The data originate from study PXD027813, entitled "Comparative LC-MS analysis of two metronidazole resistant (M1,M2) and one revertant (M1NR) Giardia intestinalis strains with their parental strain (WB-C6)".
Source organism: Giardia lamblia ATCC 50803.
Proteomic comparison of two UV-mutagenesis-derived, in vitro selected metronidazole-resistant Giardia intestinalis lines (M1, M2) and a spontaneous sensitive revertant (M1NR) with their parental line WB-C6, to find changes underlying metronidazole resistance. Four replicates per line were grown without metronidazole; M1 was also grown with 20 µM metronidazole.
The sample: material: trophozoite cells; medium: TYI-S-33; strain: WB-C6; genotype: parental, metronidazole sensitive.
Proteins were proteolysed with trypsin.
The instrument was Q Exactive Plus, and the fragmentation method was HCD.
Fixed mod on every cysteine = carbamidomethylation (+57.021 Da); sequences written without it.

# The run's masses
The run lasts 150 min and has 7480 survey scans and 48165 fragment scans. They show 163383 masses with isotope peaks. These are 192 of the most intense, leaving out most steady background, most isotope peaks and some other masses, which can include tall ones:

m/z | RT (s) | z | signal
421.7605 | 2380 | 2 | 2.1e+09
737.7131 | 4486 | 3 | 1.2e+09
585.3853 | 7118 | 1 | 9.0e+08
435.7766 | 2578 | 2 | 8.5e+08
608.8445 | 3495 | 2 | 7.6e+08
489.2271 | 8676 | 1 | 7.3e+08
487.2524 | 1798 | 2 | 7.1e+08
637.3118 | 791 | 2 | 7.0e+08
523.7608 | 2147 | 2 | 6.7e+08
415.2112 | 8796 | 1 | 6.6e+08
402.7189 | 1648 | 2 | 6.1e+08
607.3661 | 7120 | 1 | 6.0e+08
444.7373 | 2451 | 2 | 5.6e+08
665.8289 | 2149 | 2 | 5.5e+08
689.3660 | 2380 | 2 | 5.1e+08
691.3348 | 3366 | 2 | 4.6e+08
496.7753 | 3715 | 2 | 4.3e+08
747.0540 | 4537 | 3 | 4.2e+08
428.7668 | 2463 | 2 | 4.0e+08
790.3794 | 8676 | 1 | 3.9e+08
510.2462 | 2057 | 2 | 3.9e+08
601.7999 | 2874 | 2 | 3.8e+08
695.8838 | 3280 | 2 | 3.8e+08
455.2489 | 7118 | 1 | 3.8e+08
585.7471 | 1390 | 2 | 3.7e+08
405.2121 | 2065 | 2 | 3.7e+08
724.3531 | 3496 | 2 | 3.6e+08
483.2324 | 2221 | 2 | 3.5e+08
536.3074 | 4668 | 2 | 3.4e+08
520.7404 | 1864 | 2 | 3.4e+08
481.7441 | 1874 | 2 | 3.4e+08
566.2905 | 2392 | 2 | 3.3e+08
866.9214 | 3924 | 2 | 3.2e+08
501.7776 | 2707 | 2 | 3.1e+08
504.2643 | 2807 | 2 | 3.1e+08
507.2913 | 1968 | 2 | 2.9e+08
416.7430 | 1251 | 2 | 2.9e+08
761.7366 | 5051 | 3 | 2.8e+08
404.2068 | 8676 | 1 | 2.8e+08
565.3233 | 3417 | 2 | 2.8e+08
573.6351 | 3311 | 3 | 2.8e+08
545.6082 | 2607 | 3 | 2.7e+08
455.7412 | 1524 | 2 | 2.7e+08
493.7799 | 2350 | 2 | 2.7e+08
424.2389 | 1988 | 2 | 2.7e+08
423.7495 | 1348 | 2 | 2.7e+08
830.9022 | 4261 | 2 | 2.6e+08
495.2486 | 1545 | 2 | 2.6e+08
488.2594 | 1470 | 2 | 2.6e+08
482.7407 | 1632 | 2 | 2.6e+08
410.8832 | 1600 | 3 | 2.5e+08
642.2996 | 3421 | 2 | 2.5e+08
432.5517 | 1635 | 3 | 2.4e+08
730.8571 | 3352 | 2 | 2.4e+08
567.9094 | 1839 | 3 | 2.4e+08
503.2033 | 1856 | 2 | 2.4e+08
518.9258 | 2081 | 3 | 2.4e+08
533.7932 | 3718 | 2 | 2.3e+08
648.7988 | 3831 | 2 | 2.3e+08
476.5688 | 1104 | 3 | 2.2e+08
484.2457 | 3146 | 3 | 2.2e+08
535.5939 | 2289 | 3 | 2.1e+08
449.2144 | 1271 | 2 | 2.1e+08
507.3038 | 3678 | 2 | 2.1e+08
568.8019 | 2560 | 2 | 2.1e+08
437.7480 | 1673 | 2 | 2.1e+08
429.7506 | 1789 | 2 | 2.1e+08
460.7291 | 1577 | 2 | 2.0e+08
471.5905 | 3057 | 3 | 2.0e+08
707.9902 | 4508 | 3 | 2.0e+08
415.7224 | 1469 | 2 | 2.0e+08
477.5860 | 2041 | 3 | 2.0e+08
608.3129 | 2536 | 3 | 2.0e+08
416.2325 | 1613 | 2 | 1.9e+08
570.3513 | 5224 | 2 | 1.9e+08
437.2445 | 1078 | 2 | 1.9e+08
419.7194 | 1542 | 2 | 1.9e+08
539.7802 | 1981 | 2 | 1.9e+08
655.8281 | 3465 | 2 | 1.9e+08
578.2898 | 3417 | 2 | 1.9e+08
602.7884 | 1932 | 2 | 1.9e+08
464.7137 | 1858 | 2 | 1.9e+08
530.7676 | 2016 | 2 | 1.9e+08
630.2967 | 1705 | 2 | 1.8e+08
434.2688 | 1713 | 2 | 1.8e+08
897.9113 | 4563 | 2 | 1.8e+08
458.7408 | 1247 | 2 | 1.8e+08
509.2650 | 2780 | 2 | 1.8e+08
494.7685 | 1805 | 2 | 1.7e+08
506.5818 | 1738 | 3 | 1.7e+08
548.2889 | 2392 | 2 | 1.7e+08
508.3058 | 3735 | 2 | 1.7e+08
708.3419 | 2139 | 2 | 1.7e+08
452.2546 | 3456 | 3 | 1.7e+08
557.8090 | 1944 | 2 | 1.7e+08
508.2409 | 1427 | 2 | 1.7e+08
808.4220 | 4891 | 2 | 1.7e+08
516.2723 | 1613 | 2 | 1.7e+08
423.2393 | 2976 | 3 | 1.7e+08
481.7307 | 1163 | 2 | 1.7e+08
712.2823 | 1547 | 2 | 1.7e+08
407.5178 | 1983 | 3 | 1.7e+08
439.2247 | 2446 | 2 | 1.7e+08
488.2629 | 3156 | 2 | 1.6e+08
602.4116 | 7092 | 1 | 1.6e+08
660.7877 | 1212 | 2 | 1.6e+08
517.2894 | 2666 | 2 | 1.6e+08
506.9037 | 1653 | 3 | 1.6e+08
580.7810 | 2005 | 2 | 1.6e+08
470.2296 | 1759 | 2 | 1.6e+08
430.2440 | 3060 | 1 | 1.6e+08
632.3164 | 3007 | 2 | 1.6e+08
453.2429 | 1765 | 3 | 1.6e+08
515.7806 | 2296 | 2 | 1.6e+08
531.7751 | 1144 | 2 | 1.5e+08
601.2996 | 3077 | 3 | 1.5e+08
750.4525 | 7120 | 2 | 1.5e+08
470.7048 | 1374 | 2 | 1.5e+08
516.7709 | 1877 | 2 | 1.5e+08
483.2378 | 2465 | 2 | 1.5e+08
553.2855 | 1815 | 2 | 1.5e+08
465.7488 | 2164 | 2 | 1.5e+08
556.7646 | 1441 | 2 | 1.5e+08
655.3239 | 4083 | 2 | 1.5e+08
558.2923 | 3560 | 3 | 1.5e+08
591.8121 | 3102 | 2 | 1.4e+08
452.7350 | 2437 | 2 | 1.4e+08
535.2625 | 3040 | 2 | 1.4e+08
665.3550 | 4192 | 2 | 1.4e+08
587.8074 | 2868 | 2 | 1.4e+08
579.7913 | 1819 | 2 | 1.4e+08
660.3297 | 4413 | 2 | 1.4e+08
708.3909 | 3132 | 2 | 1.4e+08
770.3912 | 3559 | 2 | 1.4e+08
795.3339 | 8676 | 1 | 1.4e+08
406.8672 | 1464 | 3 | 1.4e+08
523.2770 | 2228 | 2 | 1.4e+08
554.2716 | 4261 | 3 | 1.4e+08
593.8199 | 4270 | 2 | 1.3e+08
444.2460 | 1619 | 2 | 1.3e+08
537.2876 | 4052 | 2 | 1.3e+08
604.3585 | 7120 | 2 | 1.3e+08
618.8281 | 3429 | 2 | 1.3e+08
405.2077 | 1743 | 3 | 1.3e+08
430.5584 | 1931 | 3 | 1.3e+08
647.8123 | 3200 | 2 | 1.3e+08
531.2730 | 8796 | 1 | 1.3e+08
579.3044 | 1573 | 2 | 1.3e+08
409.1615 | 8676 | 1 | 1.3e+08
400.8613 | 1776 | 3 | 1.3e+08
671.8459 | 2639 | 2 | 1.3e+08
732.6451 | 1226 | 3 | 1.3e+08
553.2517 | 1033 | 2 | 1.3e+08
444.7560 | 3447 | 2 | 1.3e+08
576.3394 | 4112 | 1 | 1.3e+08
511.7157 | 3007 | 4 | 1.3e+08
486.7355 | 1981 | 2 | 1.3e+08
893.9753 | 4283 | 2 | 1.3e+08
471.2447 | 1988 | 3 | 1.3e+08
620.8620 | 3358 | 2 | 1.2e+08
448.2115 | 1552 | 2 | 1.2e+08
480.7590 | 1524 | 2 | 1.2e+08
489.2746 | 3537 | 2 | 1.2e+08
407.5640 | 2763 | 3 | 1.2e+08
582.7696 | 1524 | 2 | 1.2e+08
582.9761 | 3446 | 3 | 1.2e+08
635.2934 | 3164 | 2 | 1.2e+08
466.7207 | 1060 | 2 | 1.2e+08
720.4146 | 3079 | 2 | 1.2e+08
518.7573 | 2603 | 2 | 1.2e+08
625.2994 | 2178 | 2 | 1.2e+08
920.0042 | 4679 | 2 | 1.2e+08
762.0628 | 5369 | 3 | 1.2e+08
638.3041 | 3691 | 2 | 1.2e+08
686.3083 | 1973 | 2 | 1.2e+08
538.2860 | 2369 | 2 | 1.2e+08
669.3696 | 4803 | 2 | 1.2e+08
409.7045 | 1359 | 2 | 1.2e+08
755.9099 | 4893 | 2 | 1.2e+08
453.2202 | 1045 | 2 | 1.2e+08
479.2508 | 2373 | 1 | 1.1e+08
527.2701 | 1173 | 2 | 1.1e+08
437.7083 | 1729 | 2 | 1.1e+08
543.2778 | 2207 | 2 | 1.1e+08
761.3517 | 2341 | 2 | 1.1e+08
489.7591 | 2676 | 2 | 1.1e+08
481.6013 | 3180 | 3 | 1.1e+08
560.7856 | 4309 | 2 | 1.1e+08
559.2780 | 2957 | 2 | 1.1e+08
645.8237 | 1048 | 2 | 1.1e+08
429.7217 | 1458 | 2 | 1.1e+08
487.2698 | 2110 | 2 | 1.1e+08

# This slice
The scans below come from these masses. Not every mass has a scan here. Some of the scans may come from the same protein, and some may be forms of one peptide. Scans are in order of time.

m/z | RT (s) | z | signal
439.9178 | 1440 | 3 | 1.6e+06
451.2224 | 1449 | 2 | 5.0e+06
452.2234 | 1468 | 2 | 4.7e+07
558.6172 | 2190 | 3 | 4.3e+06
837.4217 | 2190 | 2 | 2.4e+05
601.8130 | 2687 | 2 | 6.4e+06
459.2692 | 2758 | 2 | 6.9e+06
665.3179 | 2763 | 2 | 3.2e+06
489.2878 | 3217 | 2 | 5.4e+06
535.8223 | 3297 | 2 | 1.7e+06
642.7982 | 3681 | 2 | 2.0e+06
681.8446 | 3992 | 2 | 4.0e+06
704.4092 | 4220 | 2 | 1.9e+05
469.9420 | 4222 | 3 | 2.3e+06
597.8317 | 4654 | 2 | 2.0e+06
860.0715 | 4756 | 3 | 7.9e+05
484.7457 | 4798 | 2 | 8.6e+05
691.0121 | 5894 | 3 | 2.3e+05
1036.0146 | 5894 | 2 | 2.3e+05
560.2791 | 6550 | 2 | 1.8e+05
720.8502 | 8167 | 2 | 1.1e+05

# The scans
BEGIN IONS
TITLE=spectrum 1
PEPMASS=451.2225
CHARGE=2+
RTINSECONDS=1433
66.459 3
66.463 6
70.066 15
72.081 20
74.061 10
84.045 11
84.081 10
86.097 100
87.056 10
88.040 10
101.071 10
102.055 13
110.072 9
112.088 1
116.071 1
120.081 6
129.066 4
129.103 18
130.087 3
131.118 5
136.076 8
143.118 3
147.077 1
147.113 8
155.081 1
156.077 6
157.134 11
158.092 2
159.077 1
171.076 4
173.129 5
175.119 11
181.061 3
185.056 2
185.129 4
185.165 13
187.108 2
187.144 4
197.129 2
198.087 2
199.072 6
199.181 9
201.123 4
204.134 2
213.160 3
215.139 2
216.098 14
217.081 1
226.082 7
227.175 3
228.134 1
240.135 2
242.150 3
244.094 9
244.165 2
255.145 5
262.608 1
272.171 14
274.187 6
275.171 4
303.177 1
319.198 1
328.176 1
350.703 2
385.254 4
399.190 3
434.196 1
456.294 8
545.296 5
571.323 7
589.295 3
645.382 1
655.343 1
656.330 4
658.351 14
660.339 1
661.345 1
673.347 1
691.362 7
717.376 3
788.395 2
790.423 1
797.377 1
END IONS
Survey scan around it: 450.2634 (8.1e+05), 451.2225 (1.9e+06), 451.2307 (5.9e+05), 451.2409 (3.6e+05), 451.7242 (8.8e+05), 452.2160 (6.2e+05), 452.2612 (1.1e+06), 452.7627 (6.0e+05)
Call: NESDAIPR (0.99)
Protein: Clathrin heavy chain (GL50803_00102108, A8B515)
Explained peaks: imm(P) (70.07) | imm(E-H2O) (84.05) | imm(L/I) (86.10) | a1 (87.06) | imm(D) (88.04) | imm(E) (102.06) | imm(R-NH3) (112.09) | int(AI-CO) (157.13) | y1-NH3 (158.09) | y1 (175.12) | int(AI) (185.13) | int(ES-H2O) (199.07) | a2 (216.10) | int(ES) (217.08) | b2-H2O (226.08) | b2 (244.09) | y2-NH3 (255.15) | y2 (272.17) | y3 (385.25) | y4 (456.29) | y5 (571.32) | y6 (658.35)

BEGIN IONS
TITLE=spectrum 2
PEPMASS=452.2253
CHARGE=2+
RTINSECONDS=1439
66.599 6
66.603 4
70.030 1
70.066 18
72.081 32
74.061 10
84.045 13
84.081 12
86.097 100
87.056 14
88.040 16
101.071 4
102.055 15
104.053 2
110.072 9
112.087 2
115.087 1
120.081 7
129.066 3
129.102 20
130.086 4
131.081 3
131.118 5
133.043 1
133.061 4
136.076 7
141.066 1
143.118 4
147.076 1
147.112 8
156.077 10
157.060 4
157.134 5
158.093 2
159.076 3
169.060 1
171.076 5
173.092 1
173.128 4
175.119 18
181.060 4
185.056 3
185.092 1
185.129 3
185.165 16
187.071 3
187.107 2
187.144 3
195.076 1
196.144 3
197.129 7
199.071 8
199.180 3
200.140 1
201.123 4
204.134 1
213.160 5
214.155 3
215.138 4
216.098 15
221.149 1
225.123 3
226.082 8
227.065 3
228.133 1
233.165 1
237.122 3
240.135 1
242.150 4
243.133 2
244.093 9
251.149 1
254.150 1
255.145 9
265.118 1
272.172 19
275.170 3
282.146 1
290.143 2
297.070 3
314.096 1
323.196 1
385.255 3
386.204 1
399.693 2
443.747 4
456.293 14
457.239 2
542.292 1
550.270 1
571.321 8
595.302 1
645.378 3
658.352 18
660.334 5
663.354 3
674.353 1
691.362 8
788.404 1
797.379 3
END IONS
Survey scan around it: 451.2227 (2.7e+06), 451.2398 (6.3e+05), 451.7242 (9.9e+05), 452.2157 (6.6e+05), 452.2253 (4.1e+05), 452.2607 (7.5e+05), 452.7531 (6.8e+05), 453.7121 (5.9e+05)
Call: NESDAIPR at M+2 (0.99)
Protein: Clathrin heavy chain (GL50803_00102108, A8B515)
Explained peaks: imm(P) (70.07) | imm(E-H2O) (84.05) | imm(L/I) (86.10) | a1 (87.06) | imm(D) (88.04) | imm(E) (102.06) | imm(R-NH3) (112.09) | int(AI-CO) (157.13) | y1-NH3 (158.09) | int(DA-CO) (159.08) | y1 (175.12) | int(AI) (185.13) | int(DA) (187.07) | a2 (216.10) | b2-H2O (226.08) | b2-NH3 (227.07) | b2 (244.09) | y2-NH3 (255.15) | y2 (272.17) | b3-NH3 (314.10) | y3 (385.26) | y4 (456.29) | y5 (571.32) | y6 (658.35)

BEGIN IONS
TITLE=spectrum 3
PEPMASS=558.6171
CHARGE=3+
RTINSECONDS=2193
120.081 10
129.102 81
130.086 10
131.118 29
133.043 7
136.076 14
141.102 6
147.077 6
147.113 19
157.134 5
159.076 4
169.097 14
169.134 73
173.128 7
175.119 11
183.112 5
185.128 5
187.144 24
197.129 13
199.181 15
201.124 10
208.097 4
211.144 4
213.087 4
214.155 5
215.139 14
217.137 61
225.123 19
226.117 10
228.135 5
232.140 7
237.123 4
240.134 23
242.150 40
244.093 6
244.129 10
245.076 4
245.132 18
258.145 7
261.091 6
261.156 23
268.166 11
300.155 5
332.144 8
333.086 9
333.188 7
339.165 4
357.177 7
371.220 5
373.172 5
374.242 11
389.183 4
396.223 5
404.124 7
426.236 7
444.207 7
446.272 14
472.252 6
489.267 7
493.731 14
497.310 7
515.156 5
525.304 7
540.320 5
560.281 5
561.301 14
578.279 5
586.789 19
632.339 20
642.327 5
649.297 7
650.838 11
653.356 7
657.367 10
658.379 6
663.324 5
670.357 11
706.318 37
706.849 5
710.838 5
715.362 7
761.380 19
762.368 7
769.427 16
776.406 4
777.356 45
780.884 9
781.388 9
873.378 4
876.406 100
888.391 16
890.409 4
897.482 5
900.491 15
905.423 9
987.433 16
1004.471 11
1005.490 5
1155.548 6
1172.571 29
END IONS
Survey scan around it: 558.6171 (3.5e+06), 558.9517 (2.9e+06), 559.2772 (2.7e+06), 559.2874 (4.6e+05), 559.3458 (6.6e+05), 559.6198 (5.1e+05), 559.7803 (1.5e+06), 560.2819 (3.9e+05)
Call: LMEKPAVQAGCDINK (0.99)
Protein: Clathrin heavy chain (GL50803_00102108, A8B515)
Explained peaks: y1-H2O (129.10) | y1-NH3 (130.09) | imm(C(cam)) (133.04) | y1 (147.11) | a2 (217.14) | y2-NH3 (244.13) | b2 (245.13) | y2 (261.16) | int(PAV) (268.17) | int(GCD) (333.09) | y3 (374.24) | y7^2 (389.18) | int(PAVQ) (396.22) | int(AGCD) (404.12) | int(EKPA) (426.24) | y8-H2O^2 (444.21) | y4 (489.27) | y11-NH3^2 (578.28) | y11^2 (586.79) | y12-NH3^2 (642.33) | y5 (649.30) | y12^2 (650.84) | b6 (670.36) | y6 (706.32) | y13-NH3^2 (706.85) | y13^2 (715.36) | b7 (769.43) | y7 (777.36) | y14^2 (780.88) | y14^2+i (781.39) | y8-NH3 (888.39) | b8 (897.48) | y8 (905.42) | y11-NH3 (1155.55) | y11 (1172.57)

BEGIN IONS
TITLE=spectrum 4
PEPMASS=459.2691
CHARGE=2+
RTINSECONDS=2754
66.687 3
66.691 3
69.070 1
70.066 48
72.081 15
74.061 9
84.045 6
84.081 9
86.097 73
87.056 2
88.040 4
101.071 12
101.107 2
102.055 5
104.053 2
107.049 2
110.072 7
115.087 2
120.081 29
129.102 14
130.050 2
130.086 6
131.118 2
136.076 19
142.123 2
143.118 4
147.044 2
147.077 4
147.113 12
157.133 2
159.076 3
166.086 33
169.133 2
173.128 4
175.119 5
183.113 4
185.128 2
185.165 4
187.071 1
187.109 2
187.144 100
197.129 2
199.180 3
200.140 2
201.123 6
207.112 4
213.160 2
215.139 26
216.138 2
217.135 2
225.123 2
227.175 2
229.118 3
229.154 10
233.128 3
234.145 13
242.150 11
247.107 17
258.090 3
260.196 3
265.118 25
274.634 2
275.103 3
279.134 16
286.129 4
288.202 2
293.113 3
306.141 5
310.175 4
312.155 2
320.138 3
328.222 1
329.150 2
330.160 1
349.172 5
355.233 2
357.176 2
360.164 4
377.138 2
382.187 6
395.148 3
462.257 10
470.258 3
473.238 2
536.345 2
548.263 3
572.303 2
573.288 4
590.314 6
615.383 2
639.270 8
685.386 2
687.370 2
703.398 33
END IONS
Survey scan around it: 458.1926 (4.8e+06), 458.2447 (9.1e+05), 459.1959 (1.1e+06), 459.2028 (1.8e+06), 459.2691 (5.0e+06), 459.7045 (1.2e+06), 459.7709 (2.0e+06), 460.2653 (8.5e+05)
Call: TILQLDSK (0.50) or TIIQLDSK (0.50)
The I/L forms fit the peaks equally well.
Protein: Clathrin heavy chain (GL50803_00102108, A8B515)
Explained peaks for the first candidate: a1 (74.06) | imm(Q-NH3) (84.05) | imm(K-NH3) (84.08) | imm(L/I) (86.10) | imm(D) (88.04) | imm(Q) (101.07) | imm(K) (101.11) | y1-H2O (129.10) | y1-NH3 (130.09) | y1 (147.11) | a2 (187.14) | b2-H2O (197.13) | int(IL-CO) (199.18) | int(LD-CO) (201.12) | b2 (215.14) | int(IL) (227.18) | int(LD) (229.12) | y2 (234.15) | int(LQ) (242.15) | b3 (328.22) | y3 (349.17) | int(ILQ) (355.23) | int(QLD) (357.18) | y4 (462.26) | int(LQLD) (470.26) | y5-H2O (572.30) | y5-NH3 (573.29) | y5 (590.31) | y6-H2O (685.39) | y6 (703.40)

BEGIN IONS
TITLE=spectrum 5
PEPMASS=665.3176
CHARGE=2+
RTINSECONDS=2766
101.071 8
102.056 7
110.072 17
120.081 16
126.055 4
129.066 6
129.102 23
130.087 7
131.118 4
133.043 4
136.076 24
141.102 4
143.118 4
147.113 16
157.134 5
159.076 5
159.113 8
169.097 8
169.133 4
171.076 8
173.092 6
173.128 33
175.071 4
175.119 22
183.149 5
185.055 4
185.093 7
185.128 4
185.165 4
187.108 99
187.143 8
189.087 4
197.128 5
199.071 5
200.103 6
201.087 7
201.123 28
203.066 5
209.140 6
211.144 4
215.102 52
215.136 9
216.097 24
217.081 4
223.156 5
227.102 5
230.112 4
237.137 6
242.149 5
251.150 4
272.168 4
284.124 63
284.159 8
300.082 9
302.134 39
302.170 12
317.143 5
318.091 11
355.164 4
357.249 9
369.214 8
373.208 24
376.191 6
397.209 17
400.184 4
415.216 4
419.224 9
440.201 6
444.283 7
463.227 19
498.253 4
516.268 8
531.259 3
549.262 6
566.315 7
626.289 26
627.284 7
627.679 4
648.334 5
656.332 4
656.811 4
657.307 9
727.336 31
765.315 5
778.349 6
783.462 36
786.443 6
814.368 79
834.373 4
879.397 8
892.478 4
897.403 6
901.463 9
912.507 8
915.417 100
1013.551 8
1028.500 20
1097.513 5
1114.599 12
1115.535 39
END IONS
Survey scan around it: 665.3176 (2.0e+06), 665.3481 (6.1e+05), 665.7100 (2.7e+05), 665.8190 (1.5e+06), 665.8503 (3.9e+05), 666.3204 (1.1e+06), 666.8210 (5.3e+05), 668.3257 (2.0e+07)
Call: DVSLTSTYSNSR (0.99)
Protein: Clathrin heavy chain (GL50803_00102108, A8B515)
Explained peaks: imm(Y) (136.08) | int(TS-H2O) (171.08) | int(SL-CO) (173.13) | y1 (175.12) | a2 (187.11) | int(TS) (189.09) | int(SL) (201.12) | b2 (215.10) | b3-H2O (284.12) | int(SLT-H2O) (284.16) | b3 (302.13) | int(SLT) (302.17) | y6-H2O^2 (355.16) | y3 (376.19) | b4-H2O (397.21) | b4 (415.22) | y4 (463.23) | b5-H2O (498.25) | b5 (516.27) | y10-H2O^2 (549.26) | y5 (626.29) | y6 (727.34) | y7 (814.37) | y8-H2O (897.40) | y8 (915.42) | y9 (1028.50) | y10-H2O (1097.51) | y10 (1115.54)

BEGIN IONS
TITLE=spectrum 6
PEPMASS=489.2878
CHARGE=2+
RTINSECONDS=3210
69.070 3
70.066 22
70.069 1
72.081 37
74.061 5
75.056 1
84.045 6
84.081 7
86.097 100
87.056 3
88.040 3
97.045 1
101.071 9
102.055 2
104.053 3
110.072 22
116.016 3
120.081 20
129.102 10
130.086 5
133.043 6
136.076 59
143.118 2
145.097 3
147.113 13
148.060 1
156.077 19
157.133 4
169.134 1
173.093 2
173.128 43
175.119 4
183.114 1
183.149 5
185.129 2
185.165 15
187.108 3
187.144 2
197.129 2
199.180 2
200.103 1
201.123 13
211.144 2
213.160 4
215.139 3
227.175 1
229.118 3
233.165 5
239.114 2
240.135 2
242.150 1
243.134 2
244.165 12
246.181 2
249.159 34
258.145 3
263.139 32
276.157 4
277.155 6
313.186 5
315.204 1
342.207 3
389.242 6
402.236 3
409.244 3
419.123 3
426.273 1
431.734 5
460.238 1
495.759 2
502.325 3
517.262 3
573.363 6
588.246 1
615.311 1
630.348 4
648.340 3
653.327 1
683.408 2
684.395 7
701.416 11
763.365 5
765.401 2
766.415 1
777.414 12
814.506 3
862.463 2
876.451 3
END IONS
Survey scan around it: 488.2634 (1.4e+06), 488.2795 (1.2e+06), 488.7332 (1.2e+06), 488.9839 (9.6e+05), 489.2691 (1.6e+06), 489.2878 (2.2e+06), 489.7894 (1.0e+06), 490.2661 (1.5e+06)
Call: YLQAILEK (0.99)
Protein: Clathrin heavy chain (GL50803_00102108, A8B515)
Explained peaks: imm(E-H2O) (84.05) | imm(K-NH3) (84.08) | imm(L/I) (86.10) | imm(Q) (101.07) | imm(E) (102.06) | y1-H2O (129.10) | y1-NH3 (130.09) | imm(Y) (136.08) | y1 (147.11) | a2 (249.16) | y2-H2O (258.15) | y2 (276.16) | b2 (277.16) | int(LQA) (313.19) | y6-H2O^2 (342.21) | y3 (389.24) | int(LQAI) (426.27) | y4 (502.33) | y5 (573.36) | y6-H2O (683.41) | y6 (701.42) | y7 (814.51)

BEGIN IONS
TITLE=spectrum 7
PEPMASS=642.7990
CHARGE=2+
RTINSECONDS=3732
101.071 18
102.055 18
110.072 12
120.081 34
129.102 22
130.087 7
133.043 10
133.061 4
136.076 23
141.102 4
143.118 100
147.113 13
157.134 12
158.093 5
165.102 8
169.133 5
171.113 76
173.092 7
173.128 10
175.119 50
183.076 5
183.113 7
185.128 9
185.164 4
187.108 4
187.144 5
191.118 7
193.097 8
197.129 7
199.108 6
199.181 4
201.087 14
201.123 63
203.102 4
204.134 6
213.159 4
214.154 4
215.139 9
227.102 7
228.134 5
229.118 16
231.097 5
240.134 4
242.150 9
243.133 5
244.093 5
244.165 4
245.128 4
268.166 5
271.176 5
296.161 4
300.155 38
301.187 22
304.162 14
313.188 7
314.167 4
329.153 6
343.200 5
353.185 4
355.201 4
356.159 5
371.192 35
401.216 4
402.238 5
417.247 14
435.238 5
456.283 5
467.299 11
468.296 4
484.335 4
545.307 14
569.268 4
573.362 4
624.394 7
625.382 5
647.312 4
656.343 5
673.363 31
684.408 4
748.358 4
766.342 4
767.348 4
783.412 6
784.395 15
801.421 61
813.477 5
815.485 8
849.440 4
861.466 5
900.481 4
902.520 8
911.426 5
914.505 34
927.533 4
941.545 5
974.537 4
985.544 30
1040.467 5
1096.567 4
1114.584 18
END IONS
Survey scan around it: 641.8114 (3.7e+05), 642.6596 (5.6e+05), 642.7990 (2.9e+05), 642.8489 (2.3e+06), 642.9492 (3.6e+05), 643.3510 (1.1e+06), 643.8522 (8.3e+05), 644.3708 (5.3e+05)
Call: FPEYTPDYPR (0.90)
Protein: Clathrin heavy chain (GL50803_00102108, A8B515)
Explained peaks: imm(E) (102.06) | imm(F) (120.08) | imm(Y) (136.08) | y1-NH3 (158.09) | y1 (175.12) | b2 (245.13) | b3-H2O (356.16) | y3 (435.24) | y9^2 (569.27) | y5 (647.31) | y6 (748.36) | y7 (911.43) | y8 (1040.47)
Likely also present: GIEAIQQQLER/2 at m/z 642.85, with b2 (171.11) | b3 (300.16) | y2 (304.16) | b4 (371.19) | y3 (417.25) | y4 (545.31) | y5 (673.36) | y6 (801.42) | y7 (914.51) | y8 (985.54) | y9 (1114.58)

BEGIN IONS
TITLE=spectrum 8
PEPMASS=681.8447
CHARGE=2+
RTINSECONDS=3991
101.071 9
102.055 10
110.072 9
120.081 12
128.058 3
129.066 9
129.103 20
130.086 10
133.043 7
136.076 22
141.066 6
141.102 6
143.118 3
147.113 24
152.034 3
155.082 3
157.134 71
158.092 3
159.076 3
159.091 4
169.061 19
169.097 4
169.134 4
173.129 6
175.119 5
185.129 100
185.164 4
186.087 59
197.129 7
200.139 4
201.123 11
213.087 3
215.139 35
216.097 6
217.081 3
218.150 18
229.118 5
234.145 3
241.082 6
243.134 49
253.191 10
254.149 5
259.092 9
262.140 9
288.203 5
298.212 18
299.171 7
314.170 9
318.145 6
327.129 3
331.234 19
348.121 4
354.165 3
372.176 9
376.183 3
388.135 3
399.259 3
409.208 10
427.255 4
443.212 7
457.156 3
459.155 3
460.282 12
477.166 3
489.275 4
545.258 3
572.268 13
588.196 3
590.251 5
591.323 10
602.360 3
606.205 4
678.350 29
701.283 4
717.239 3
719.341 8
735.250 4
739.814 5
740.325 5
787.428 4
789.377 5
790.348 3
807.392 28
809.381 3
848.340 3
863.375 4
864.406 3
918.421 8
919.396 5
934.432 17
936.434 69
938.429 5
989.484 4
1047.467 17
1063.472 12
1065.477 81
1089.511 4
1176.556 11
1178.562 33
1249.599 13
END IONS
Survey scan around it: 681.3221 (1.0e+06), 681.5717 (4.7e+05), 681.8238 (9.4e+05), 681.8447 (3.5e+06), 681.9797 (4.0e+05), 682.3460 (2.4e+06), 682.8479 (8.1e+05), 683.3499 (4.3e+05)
Call: LAIEEESMELAK (0.99)
Protein: Clathrin heavy chain (GL50803_00102108, A8B515)
Explained peaks: imm(E) (102.06) | y1-H2O (129.10) | y1-NH3 (130.09) | y1 (147.11) | a2 (157.13) | b2 (185.13) | y2-H2O (200.14) | y2-NH3 (201.12) | int(IE-CO) (215.14) | int(ES) (217.08) | y2 (218.15) | int(EE-H2O) (241.08) | int(IE) (243.13) | int(EE) (259.09) | b3 (298.21) | int(AIE) (314.17) | y3 (331.23) | int(ESM) (348.12) | int(IEE-H2O) (354.17) | int(IEE) (372.18) | int(EEE) (388.14) | a4 (399.26) | b4 (427.26) | int(AIEE) (443.21) | int(EESM) (477.17) | y5 (591.32) | y6 (678.35) | y7-H2O (789.38) | y7 (807.39) | y8-H2O (918.42) | y8 (936.43) | y9-H2O (1047.47) | y9 (1065.48) | y10 (1178.56) | y11 (1249.60)
Likely also present: GQLESQFYFDK/2 at m/z 681.32, with b2 (186.09) | y2 (262.14) | b3 (299.17) | y3 (409.21) | y4 (572.27) | y5 (719.34) | y7 (934.43) | y8 (1063.47) | y9 (1176.56)

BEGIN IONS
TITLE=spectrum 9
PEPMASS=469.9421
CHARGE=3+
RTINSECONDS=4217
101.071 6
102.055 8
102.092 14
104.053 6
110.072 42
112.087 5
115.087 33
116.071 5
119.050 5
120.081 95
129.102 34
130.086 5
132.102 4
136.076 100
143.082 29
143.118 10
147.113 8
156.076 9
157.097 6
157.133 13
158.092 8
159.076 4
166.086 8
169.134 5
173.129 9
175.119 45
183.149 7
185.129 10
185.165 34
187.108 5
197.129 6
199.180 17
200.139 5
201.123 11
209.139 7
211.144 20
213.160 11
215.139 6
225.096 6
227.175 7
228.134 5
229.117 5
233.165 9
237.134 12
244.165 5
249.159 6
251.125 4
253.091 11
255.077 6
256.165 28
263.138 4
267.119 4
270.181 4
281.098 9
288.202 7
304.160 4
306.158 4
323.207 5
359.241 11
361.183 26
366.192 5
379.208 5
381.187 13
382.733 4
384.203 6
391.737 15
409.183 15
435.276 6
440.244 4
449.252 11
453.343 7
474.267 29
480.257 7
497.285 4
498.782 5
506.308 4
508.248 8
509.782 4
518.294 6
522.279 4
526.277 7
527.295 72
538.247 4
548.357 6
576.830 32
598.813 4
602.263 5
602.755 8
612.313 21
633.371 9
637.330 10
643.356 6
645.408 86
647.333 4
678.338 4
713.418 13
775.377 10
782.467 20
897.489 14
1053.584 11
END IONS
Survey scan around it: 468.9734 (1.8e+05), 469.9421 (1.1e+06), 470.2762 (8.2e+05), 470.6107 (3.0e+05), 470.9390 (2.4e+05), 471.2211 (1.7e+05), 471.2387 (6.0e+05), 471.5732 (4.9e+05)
Call: AALVGVDHPLFLR (0.99)
Protein: Clathrin heavy chain (GL50803_00102108, A8B515)
Explained peaks: imm(H) (110.07) | imm(R-NH3) (112.09) | a2 (115.09) | imm(F) (120.08) | int(VG-CO) (129.10) | b2 (143.08) | int(VG) (157.10) | int(AL-CO) (157.13) | y1-NH3 (158.09) | y1 (175.12) | int(PL-CO) (183.15) | int(AL) (185.13) | int(LV-CO) (185.17) | int(PL) (211.14) | int(LV) (213.16) | int(DH) (253.09) | b3 (256.17) | int(LVG) (270.18) | y2 (288.20) | y5^2 (323.21) | y6^2 (391.74) | int(GVDH) (409.18) | y3 (435.28) | y7-H2O^2 (440.24) | y7^2 (449.25) | y8^2 (498.78) | y9-H2O^2 (518.29) | y9^2 (527.30) | y4 (548.36) | y10^2 (576.83) | y11^2 (633.37) | y5 (645.41) | y6 (782.47) | y7 (897.49) | y9 (1053.58)

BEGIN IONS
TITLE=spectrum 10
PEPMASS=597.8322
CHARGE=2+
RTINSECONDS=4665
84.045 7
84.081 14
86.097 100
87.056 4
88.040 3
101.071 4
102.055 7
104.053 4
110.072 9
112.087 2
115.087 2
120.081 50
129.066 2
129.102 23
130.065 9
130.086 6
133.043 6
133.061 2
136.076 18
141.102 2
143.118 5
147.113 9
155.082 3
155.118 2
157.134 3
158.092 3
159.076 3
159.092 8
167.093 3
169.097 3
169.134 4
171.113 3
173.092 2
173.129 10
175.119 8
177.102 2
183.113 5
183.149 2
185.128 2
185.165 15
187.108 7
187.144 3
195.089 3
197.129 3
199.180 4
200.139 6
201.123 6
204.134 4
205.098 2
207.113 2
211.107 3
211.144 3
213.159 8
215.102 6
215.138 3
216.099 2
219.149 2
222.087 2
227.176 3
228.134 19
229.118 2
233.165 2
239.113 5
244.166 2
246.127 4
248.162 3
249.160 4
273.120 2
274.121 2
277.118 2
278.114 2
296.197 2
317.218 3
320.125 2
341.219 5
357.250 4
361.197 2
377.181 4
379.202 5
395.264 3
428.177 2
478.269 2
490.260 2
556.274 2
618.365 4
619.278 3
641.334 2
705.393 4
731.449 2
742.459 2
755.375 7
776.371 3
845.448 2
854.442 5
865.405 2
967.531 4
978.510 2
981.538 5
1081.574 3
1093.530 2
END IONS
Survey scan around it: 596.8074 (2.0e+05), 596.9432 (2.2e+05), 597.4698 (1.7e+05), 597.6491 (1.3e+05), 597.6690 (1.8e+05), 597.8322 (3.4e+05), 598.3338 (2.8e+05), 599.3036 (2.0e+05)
Call: INLVNYVMTK (0.99)
Protein: Clathrin heavy chain (GL50803_00102108, A8B515)
Explained peaks: imm(K-NH3) (84.08) | imm(L/I) (86.10) | imm(N) (87.06) | imm(M) (104.05) | y1-H2O (129.10) | y1-NH3 (130.09) | imm(Y) (136.08) | y1 (147.11) | a2 (200.14) | b2-NH3 (211.11) | b2 (228.13) | y2 (248.16) | b3 (341.22) | int(VNY) (377.18) | y3 (379.20) | y4 (478.27) | y5 (641.33) | y6 (755.38) | y7 (854.44) | y8 (967.53) | y9 (1081.57)
Likely also present: VDSCLGMLLGK/2 at m/z 596.81, with y2 (204.13) | b2 (215.10) | y3 (317.22) | y6 (618.37) | y7 (731.45) | y9 (978.51)

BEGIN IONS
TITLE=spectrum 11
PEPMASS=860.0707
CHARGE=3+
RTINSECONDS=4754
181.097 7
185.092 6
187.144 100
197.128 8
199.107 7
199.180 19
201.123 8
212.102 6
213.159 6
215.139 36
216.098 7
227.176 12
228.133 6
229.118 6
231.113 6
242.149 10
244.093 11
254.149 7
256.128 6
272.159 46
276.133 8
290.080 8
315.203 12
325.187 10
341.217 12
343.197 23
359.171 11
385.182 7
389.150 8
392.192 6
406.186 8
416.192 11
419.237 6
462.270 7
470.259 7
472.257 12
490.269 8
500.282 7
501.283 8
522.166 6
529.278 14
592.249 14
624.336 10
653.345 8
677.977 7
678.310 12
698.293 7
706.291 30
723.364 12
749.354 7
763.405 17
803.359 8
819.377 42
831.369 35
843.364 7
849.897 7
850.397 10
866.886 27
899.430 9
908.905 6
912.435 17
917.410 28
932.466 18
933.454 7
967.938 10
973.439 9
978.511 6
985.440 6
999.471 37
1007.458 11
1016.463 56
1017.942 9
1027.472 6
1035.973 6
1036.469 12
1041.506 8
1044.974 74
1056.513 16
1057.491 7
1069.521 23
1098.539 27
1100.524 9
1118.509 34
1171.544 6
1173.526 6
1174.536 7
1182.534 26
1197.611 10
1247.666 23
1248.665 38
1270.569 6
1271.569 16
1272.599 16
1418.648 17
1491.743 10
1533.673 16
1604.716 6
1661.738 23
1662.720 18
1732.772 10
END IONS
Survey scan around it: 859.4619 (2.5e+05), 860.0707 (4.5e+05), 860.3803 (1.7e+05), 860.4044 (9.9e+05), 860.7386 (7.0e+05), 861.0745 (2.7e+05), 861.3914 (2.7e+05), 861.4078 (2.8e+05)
Call: TIGAFGPTTAGADFSDHIINGECAR (0.99)
Protein: Clathrin heavy chain (GL50803_00102108, A8B515)
Explained peaks: int(PT-H2O) (181.10) | a2 (187.14) | b2-H2O (197.13) | int(PT) (199.11) | int(II-CO) (199.18) | b2 (215.14) | int(II) (227.18) | int(IN) (228.13) | int(IGA) (242.15) | int(GAD) (244.09) | b3-H2O (254.15) | int(GPT) (256.13) | b3 (272.16) | int(GAF) (276.13) | int(EC) (290.08) | a4 (315.20) | b4-H2O (325.19) | int(IIN) (341.22) | b4 (343.20) | y3 (406.19) | a5 (462.27) | b5-H2O (472.26) | b5 (490.27) | b6-H2O (529.28) | y5 (592.25) | y6 (706.29) | y7 (819.38) | y15^2 (831.37) | y16^2 (866.89) | y17-NH3^2 (908.91) | y17^2 (917.41) | y8 (932.47) | y18^2 (967.94) | y19-H2O^2 (1007.46) | y19^2 (1016.46) | y20-H2O^2 (1035.97) | y20-NH3^2 (1036.47) | y20^2 (1044.97) | y9 (1069.52) | y21^2 (1118.51) | y23-H2O^2 (1173.53) | y23^2 (1182.53) | y11 (1271.57) | y12 (1418.65) | y13 (1533.67) | y14 (1604.72) | y15 (1661.74) | y16 (1732.77)

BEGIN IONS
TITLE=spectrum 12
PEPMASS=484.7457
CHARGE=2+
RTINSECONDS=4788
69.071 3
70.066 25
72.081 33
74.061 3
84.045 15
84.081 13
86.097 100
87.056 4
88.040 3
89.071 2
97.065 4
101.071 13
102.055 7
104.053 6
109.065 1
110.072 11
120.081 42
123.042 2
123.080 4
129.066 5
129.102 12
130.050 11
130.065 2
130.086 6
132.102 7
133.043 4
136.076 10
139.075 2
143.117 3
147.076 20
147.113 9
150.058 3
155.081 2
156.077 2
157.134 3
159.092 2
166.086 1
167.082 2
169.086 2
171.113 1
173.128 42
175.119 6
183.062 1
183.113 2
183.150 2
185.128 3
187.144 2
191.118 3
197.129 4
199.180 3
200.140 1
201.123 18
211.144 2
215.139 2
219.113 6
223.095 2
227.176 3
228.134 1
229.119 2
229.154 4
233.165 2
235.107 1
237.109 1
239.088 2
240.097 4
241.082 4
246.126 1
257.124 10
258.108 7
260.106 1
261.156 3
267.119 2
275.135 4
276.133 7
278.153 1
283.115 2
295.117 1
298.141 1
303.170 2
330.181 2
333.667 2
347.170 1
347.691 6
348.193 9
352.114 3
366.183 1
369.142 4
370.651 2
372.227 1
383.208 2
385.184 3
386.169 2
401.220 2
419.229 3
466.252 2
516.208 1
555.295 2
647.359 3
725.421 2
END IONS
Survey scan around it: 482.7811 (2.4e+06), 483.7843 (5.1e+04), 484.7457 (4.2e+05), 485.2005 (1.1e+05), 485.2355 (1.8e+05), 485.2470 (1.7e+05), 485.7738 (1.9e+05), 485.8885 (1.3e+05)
Call: SLFAFQQQ (0.98)
Protein: Clathrin heavy chain (GL50803_00102108, A8B515)
Explained peaks: imm(Q-NH3) (84.05) | imm(L/I) (86.10) | imm(Q) (101.07) | imm(F) (120.08) | y1-H2O (129.07) | y1-NH3 (130.05) | y1 (147.08) | a2 (173.13) | b2-H2O (183.11) | int(FA-CO) (191.12) | b2 (201.12) | int(FA) (219.11) | y2-H2O (257.12) | y2-NH3 (258.11) | y2 (275.14) | int(FQ) (276.13) | b3-H2O (330.18) | int(AFQ) (347.17) | b3 (348.19) | int(FAF) (366.18) | y3-H2O (385.18) | y3-NH3 (386.17) | b4-H2O (401.22) | b4 (419.23)

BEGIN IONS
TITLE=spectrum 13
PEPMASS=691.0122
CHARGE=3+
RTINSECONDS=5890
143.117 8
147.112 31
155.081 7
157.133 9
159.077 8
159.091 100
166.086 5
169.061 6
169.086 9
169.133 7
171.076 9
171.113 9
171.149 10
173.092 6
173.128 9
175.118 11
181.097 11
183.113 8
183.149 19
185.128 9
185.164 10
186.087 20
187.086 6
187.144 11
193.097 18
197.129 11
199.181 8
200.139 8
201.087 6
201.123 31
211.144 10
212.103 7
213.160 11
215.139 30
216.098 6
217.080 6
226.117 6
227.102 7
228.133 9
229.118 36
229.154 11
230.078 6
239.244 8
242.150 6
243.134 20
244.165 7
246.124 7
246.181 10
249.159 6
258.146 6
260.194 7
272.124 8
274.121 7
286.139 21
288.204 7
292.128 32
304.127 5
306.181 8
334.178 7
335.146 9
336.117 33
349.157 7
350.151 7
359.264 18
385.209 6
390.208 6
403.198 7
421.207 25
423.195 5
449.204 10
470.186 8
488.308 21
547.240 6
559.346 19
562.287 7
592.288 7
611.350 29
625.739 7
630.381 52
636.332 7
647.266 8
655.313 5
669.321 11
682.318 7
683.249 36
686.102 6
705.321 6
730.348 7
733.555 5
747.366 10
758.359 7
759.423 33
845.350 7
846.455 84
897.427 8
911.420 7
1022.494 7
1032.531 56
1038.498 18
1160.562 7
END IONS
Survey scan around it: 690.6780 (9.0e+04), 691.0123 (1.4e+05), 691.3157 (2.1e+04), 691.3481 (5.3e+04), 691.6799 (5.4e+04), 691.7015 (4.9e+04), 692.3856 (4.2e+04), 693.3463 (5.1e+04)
Call: LDGYLGQYQWSEAAELVK at M+1 (0.99)
Protein: Clathrin heavy chain (GL50803_00102108, A8B515)
Explained peaks: int(LG-CO) (143.12) | y1 (147.11) | imm(W) (159.09) | int(LG) (171.11) | int(EA-CO) (173.09) | int(LV-CO) (185.16) | int(GQ) (186.09) | int(EA) (201.09) | a2 (201.12) | int(LV) (213.16) | int(EL-CO) (215.14) | int(SE) (217.08) | b2 (229.12) | y2-NH3 (229.15) | int(EL) (243.13) | int(WS-CO) (246.12) | y2 (246.18) | a3 (258.15) | int(EAA) (272.12) | int(WS) (274.12) | b3 (286.14) | int(QY) (292.13) | int(GYL) (334.18) | int(DGY) (336.12) | y3 (359.26) | int(AAEL) (385.21) | a4 (421.21) | b4 (449.20) | y4 (488.31) | y5 (559.35) | b5 (562.29) | y6 (630.38) | b7 (747.37) | y7 (759.42) | y8 (846.46) | y9 (1032.53) | b9 (1038.50)

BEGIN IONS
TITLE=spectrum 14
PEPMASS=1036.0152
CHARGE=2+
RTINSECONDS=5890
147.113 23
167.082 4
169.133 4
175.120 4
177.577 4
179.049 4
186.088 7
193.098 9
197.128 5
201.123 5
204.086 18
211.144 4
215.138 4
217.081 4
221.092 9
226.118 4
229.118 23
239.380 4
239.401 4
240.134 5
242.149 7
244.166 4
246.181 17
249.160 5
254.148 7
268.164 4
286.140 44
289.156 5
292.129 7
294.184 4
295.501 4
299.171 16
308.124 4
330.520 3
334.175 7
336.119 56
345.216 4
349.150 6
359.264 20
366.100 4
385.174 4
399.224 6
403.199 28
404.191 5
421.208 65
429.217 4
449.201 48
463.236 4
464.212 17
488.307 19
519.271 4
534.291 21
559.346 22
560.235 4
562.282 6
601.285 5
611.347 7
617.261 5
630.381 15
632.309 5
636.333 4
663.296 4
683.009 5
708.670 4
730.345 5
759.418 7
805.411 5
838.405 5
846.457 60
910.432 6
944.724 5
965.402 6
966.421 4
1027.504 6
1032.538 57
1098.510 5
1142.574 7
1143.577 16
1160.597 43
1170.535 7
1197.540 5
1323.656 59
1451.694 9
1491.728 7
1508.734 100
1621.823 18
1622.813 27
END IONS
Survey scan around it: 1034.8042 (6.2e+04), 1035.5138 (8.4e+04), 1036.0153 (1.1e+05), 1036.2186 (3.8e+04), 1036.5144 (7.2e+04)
Call: LDGYLGQYQWSEAAELVK at M+1 (0.99)
Protein: Clathrin heavy chain (GL50803_00102108, A8B515)
Explained peaks: y1 (147.11) | int(GQ) (186.09) | int(GY-CO) (193.10) | a2 (201.12) | int(SE) (217.08) | int(GY) (221.09) | b2 (229.12) | y2 (246.18) | b3 (286.14) | int(QY) (292.13) | int(LGQ) (299.17) | int(GYL) (334.18) | int(DGY) (336.12) | int(GQY) (349.15) | y3 (359.26) | a4 (421.21) | b4 (449.20) | y4 (488.31) | a5 (534.29) | y5 (559.35) | b5 (562.28) | y6 (630.38) | b7-NH3 (730.35) | y7 (759.42) | y8 (846.46) | b8 (910.43) | y9 (1032.54) | y10-H2O (1142.57) | y10-NH3 (1143.58) | y10 (1160.60) | y11 (1323.66) | y13-NH3 (1491.73) | y13 (1508.73) | y14 (1621.82) | y14+i (1622.81)

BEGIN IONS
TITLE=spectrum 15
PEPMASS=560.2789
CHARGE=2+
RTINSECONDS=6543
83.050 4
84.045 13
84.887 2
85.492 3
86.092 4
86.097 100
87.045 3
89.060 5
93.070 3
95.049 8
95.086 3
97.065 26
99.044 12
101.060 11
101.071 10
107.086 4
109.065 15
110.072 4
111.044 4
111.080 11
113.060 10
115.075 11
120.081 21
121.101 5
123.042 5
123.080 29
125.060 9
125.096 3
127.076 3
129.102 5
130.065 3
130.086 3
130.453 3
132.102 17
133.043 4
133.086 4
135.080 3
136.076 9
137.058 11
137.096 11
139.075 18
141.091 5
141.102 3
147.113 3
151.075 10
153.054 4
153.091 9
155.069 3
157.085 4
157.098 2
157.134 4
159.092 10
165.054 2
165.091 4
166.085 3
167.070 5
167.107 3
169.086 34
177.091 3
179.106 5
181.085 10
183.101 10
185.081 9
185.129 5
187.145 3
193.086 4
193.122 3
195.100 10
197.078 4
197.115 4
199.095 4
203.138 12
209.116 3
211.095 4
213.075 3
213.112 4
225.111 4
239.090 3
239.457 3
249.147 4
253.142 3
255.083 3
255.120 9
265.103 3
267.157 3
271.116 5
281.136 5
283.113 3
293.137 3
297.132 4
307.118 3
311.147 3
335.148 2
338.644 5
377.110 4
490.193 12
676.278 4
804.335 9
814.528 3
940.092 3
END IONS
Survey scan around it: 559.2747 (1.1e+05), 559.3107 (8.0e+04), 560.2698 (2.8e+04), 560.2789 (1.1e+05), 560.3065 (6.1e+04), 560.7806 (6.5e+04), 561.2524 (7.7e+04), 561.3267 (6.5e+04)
Call: CSELWQLAL (0.65)
Protein: Clathrin heavy chain (GL50803_00102108, A8B515), if the peptide is right
Explained peaks: imm(E-H2O) (84.05) | imm(L/I) (86.10) | imm(Q) (101.07) | y1 (132.10) | a1 (133.04) | imm(W) (159.09) | y2-H2O (185.13) | y2 (203.14) | b3 (377.11) | b4 (490.19) | b5 (676.28) | b6 (804.34)

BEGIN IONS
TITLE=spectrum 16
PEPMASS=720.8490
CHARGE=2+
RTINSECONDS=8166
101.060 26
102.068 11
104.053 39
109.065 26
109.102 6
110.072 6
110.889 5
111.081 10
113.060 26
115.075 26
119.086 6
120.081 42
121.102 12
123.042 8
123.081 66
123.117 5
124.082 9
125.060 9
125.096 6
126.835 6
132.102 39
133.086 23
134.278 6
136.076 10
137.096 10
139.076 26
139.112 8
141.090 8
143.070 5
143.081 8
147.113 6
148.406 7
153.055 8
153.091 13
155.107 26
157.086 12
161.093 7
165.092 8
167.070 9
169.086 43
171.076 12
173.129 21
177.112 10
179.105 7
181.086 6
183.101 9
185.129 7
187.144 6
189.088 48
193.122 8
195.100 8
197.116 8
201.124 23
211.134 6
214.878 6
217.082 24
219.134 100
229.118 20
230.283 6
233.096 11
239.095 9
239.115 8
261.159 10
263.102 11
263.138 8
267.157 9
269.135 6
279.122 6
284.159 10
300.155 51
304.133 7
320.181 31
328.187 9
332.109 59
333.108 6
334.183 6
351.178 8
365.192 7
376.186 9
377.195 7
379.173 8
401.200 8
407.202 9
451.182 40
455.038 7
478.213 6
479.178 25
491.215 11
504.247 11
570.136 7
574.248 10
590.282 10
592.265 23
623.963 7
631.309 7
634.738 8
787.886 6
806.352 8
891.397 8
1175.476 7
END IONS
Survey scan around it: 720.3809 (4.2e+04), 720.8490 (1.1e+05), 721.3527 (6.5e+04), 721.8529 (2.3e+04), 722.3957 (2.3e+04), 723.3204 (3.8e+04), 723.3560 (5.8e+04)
Call: TDDFLVDLAMTSL (0.99)
Protein: Clathrin heavy chain (GL50803_00102108, A8B515)
Explained peaks: imm(M) (104.05) | imm(F) (120.08) | y1 (132.10) | a2 (189.09) | y2-H2O (201.12) | b2 (217.08) | y2 (219.13) | int(DLA) (300.16) | int(AMT) (304.13) | y3 (320.18) | int(LVD) (328.19) | b3 (332.11) | int(DFL) (376.19) | a4 (451.18) | b4 (479.18) | int(DDFL) (491.22) | y5-H2O (504.25) | b5-H2O (574.25) | b5 (592.27) | b7 (806.35)

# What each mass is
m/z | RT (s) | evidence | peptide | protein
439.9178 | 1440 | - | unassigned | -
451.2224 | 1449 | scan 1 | NESDAIPR | Clathrin heavy chain (A8B515)
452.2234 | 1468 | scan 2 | NESDAIPR at M+2 | Clathrin heavy chain (A8B515)
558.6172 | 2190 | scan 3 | LMEKPAVQAGCDINK | Clathrin heavy chain (A8B515)
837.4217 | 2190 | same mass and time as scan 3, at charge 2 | LMEKPAVQAGCDINK | Clathrin heavy chain (A8B515)
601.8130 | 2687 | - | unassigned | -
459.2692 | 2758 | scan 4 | TILQLDSK (I or L uncertain) | Clathrin heavy chain (A8B515)
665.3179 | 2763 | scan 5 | DVSLTSTYSNSR | Clathrin heavy chain (A8B515)
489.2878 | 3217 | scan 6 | YLQAILEK | Clathrin heavy chain (A8B515)
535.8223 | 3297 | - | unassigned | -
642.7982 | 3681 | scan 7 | FPEYTPDYPR | Clathrin heavy chain (A8B515)
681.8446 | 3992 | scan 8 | LAIEEESMELAK | Clathrin heavy chain (A8B515)
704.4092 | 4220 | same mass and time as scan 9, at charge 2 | AALVGVDHPLFLR | Clathrin heavy chain (A8B515)
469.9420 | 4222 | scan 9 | AALVGVDHPLFLR | Clathrin heavy chain (A8B515)
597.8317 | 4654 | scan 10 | INLVNYVMTK | Clathrin heavy chain (A8B515)
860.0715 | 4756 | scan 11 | TIGAFGPTTAGADFSDHIINGECAR | Clathrin heavy chain (A8B515)
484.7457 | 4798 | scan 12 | SLFAFQQQ | Clathrin heavy chain (A8B515)
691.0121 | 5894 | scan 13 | LDGYLGQYQWSEAAELVK at M+1 | Clathrin heavy chain (A8B515)
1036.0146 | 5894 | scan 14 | LDGYLGQYQWSEAAELVK at M+1 | Clathrin heavy chain (A8B515)
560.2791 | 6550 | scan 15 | CSELWQLAL (uncertain) | Clathrin heavy chain (A8B515), if the peptide is right
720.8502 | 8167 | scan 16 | TDDFLVDLAMTSL | Clathrin heavy chain (A8B515)

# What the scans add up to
- Scans 1, 2, 3, 4, 5, 6, 7, 8, 9, 10, 11, 12, 13, 14 and 16: 13 peptides of Clathrin heavy chain (GL50803_00102108, A8B515). These scans cover residues 145-156, 265-277, 350-359, 386-403, 448-459, 531-540, 716-723, 797-804, 927-941, 1016-1053 and 1148-1163 of its 1871 residues. Scan 15 may belong here too.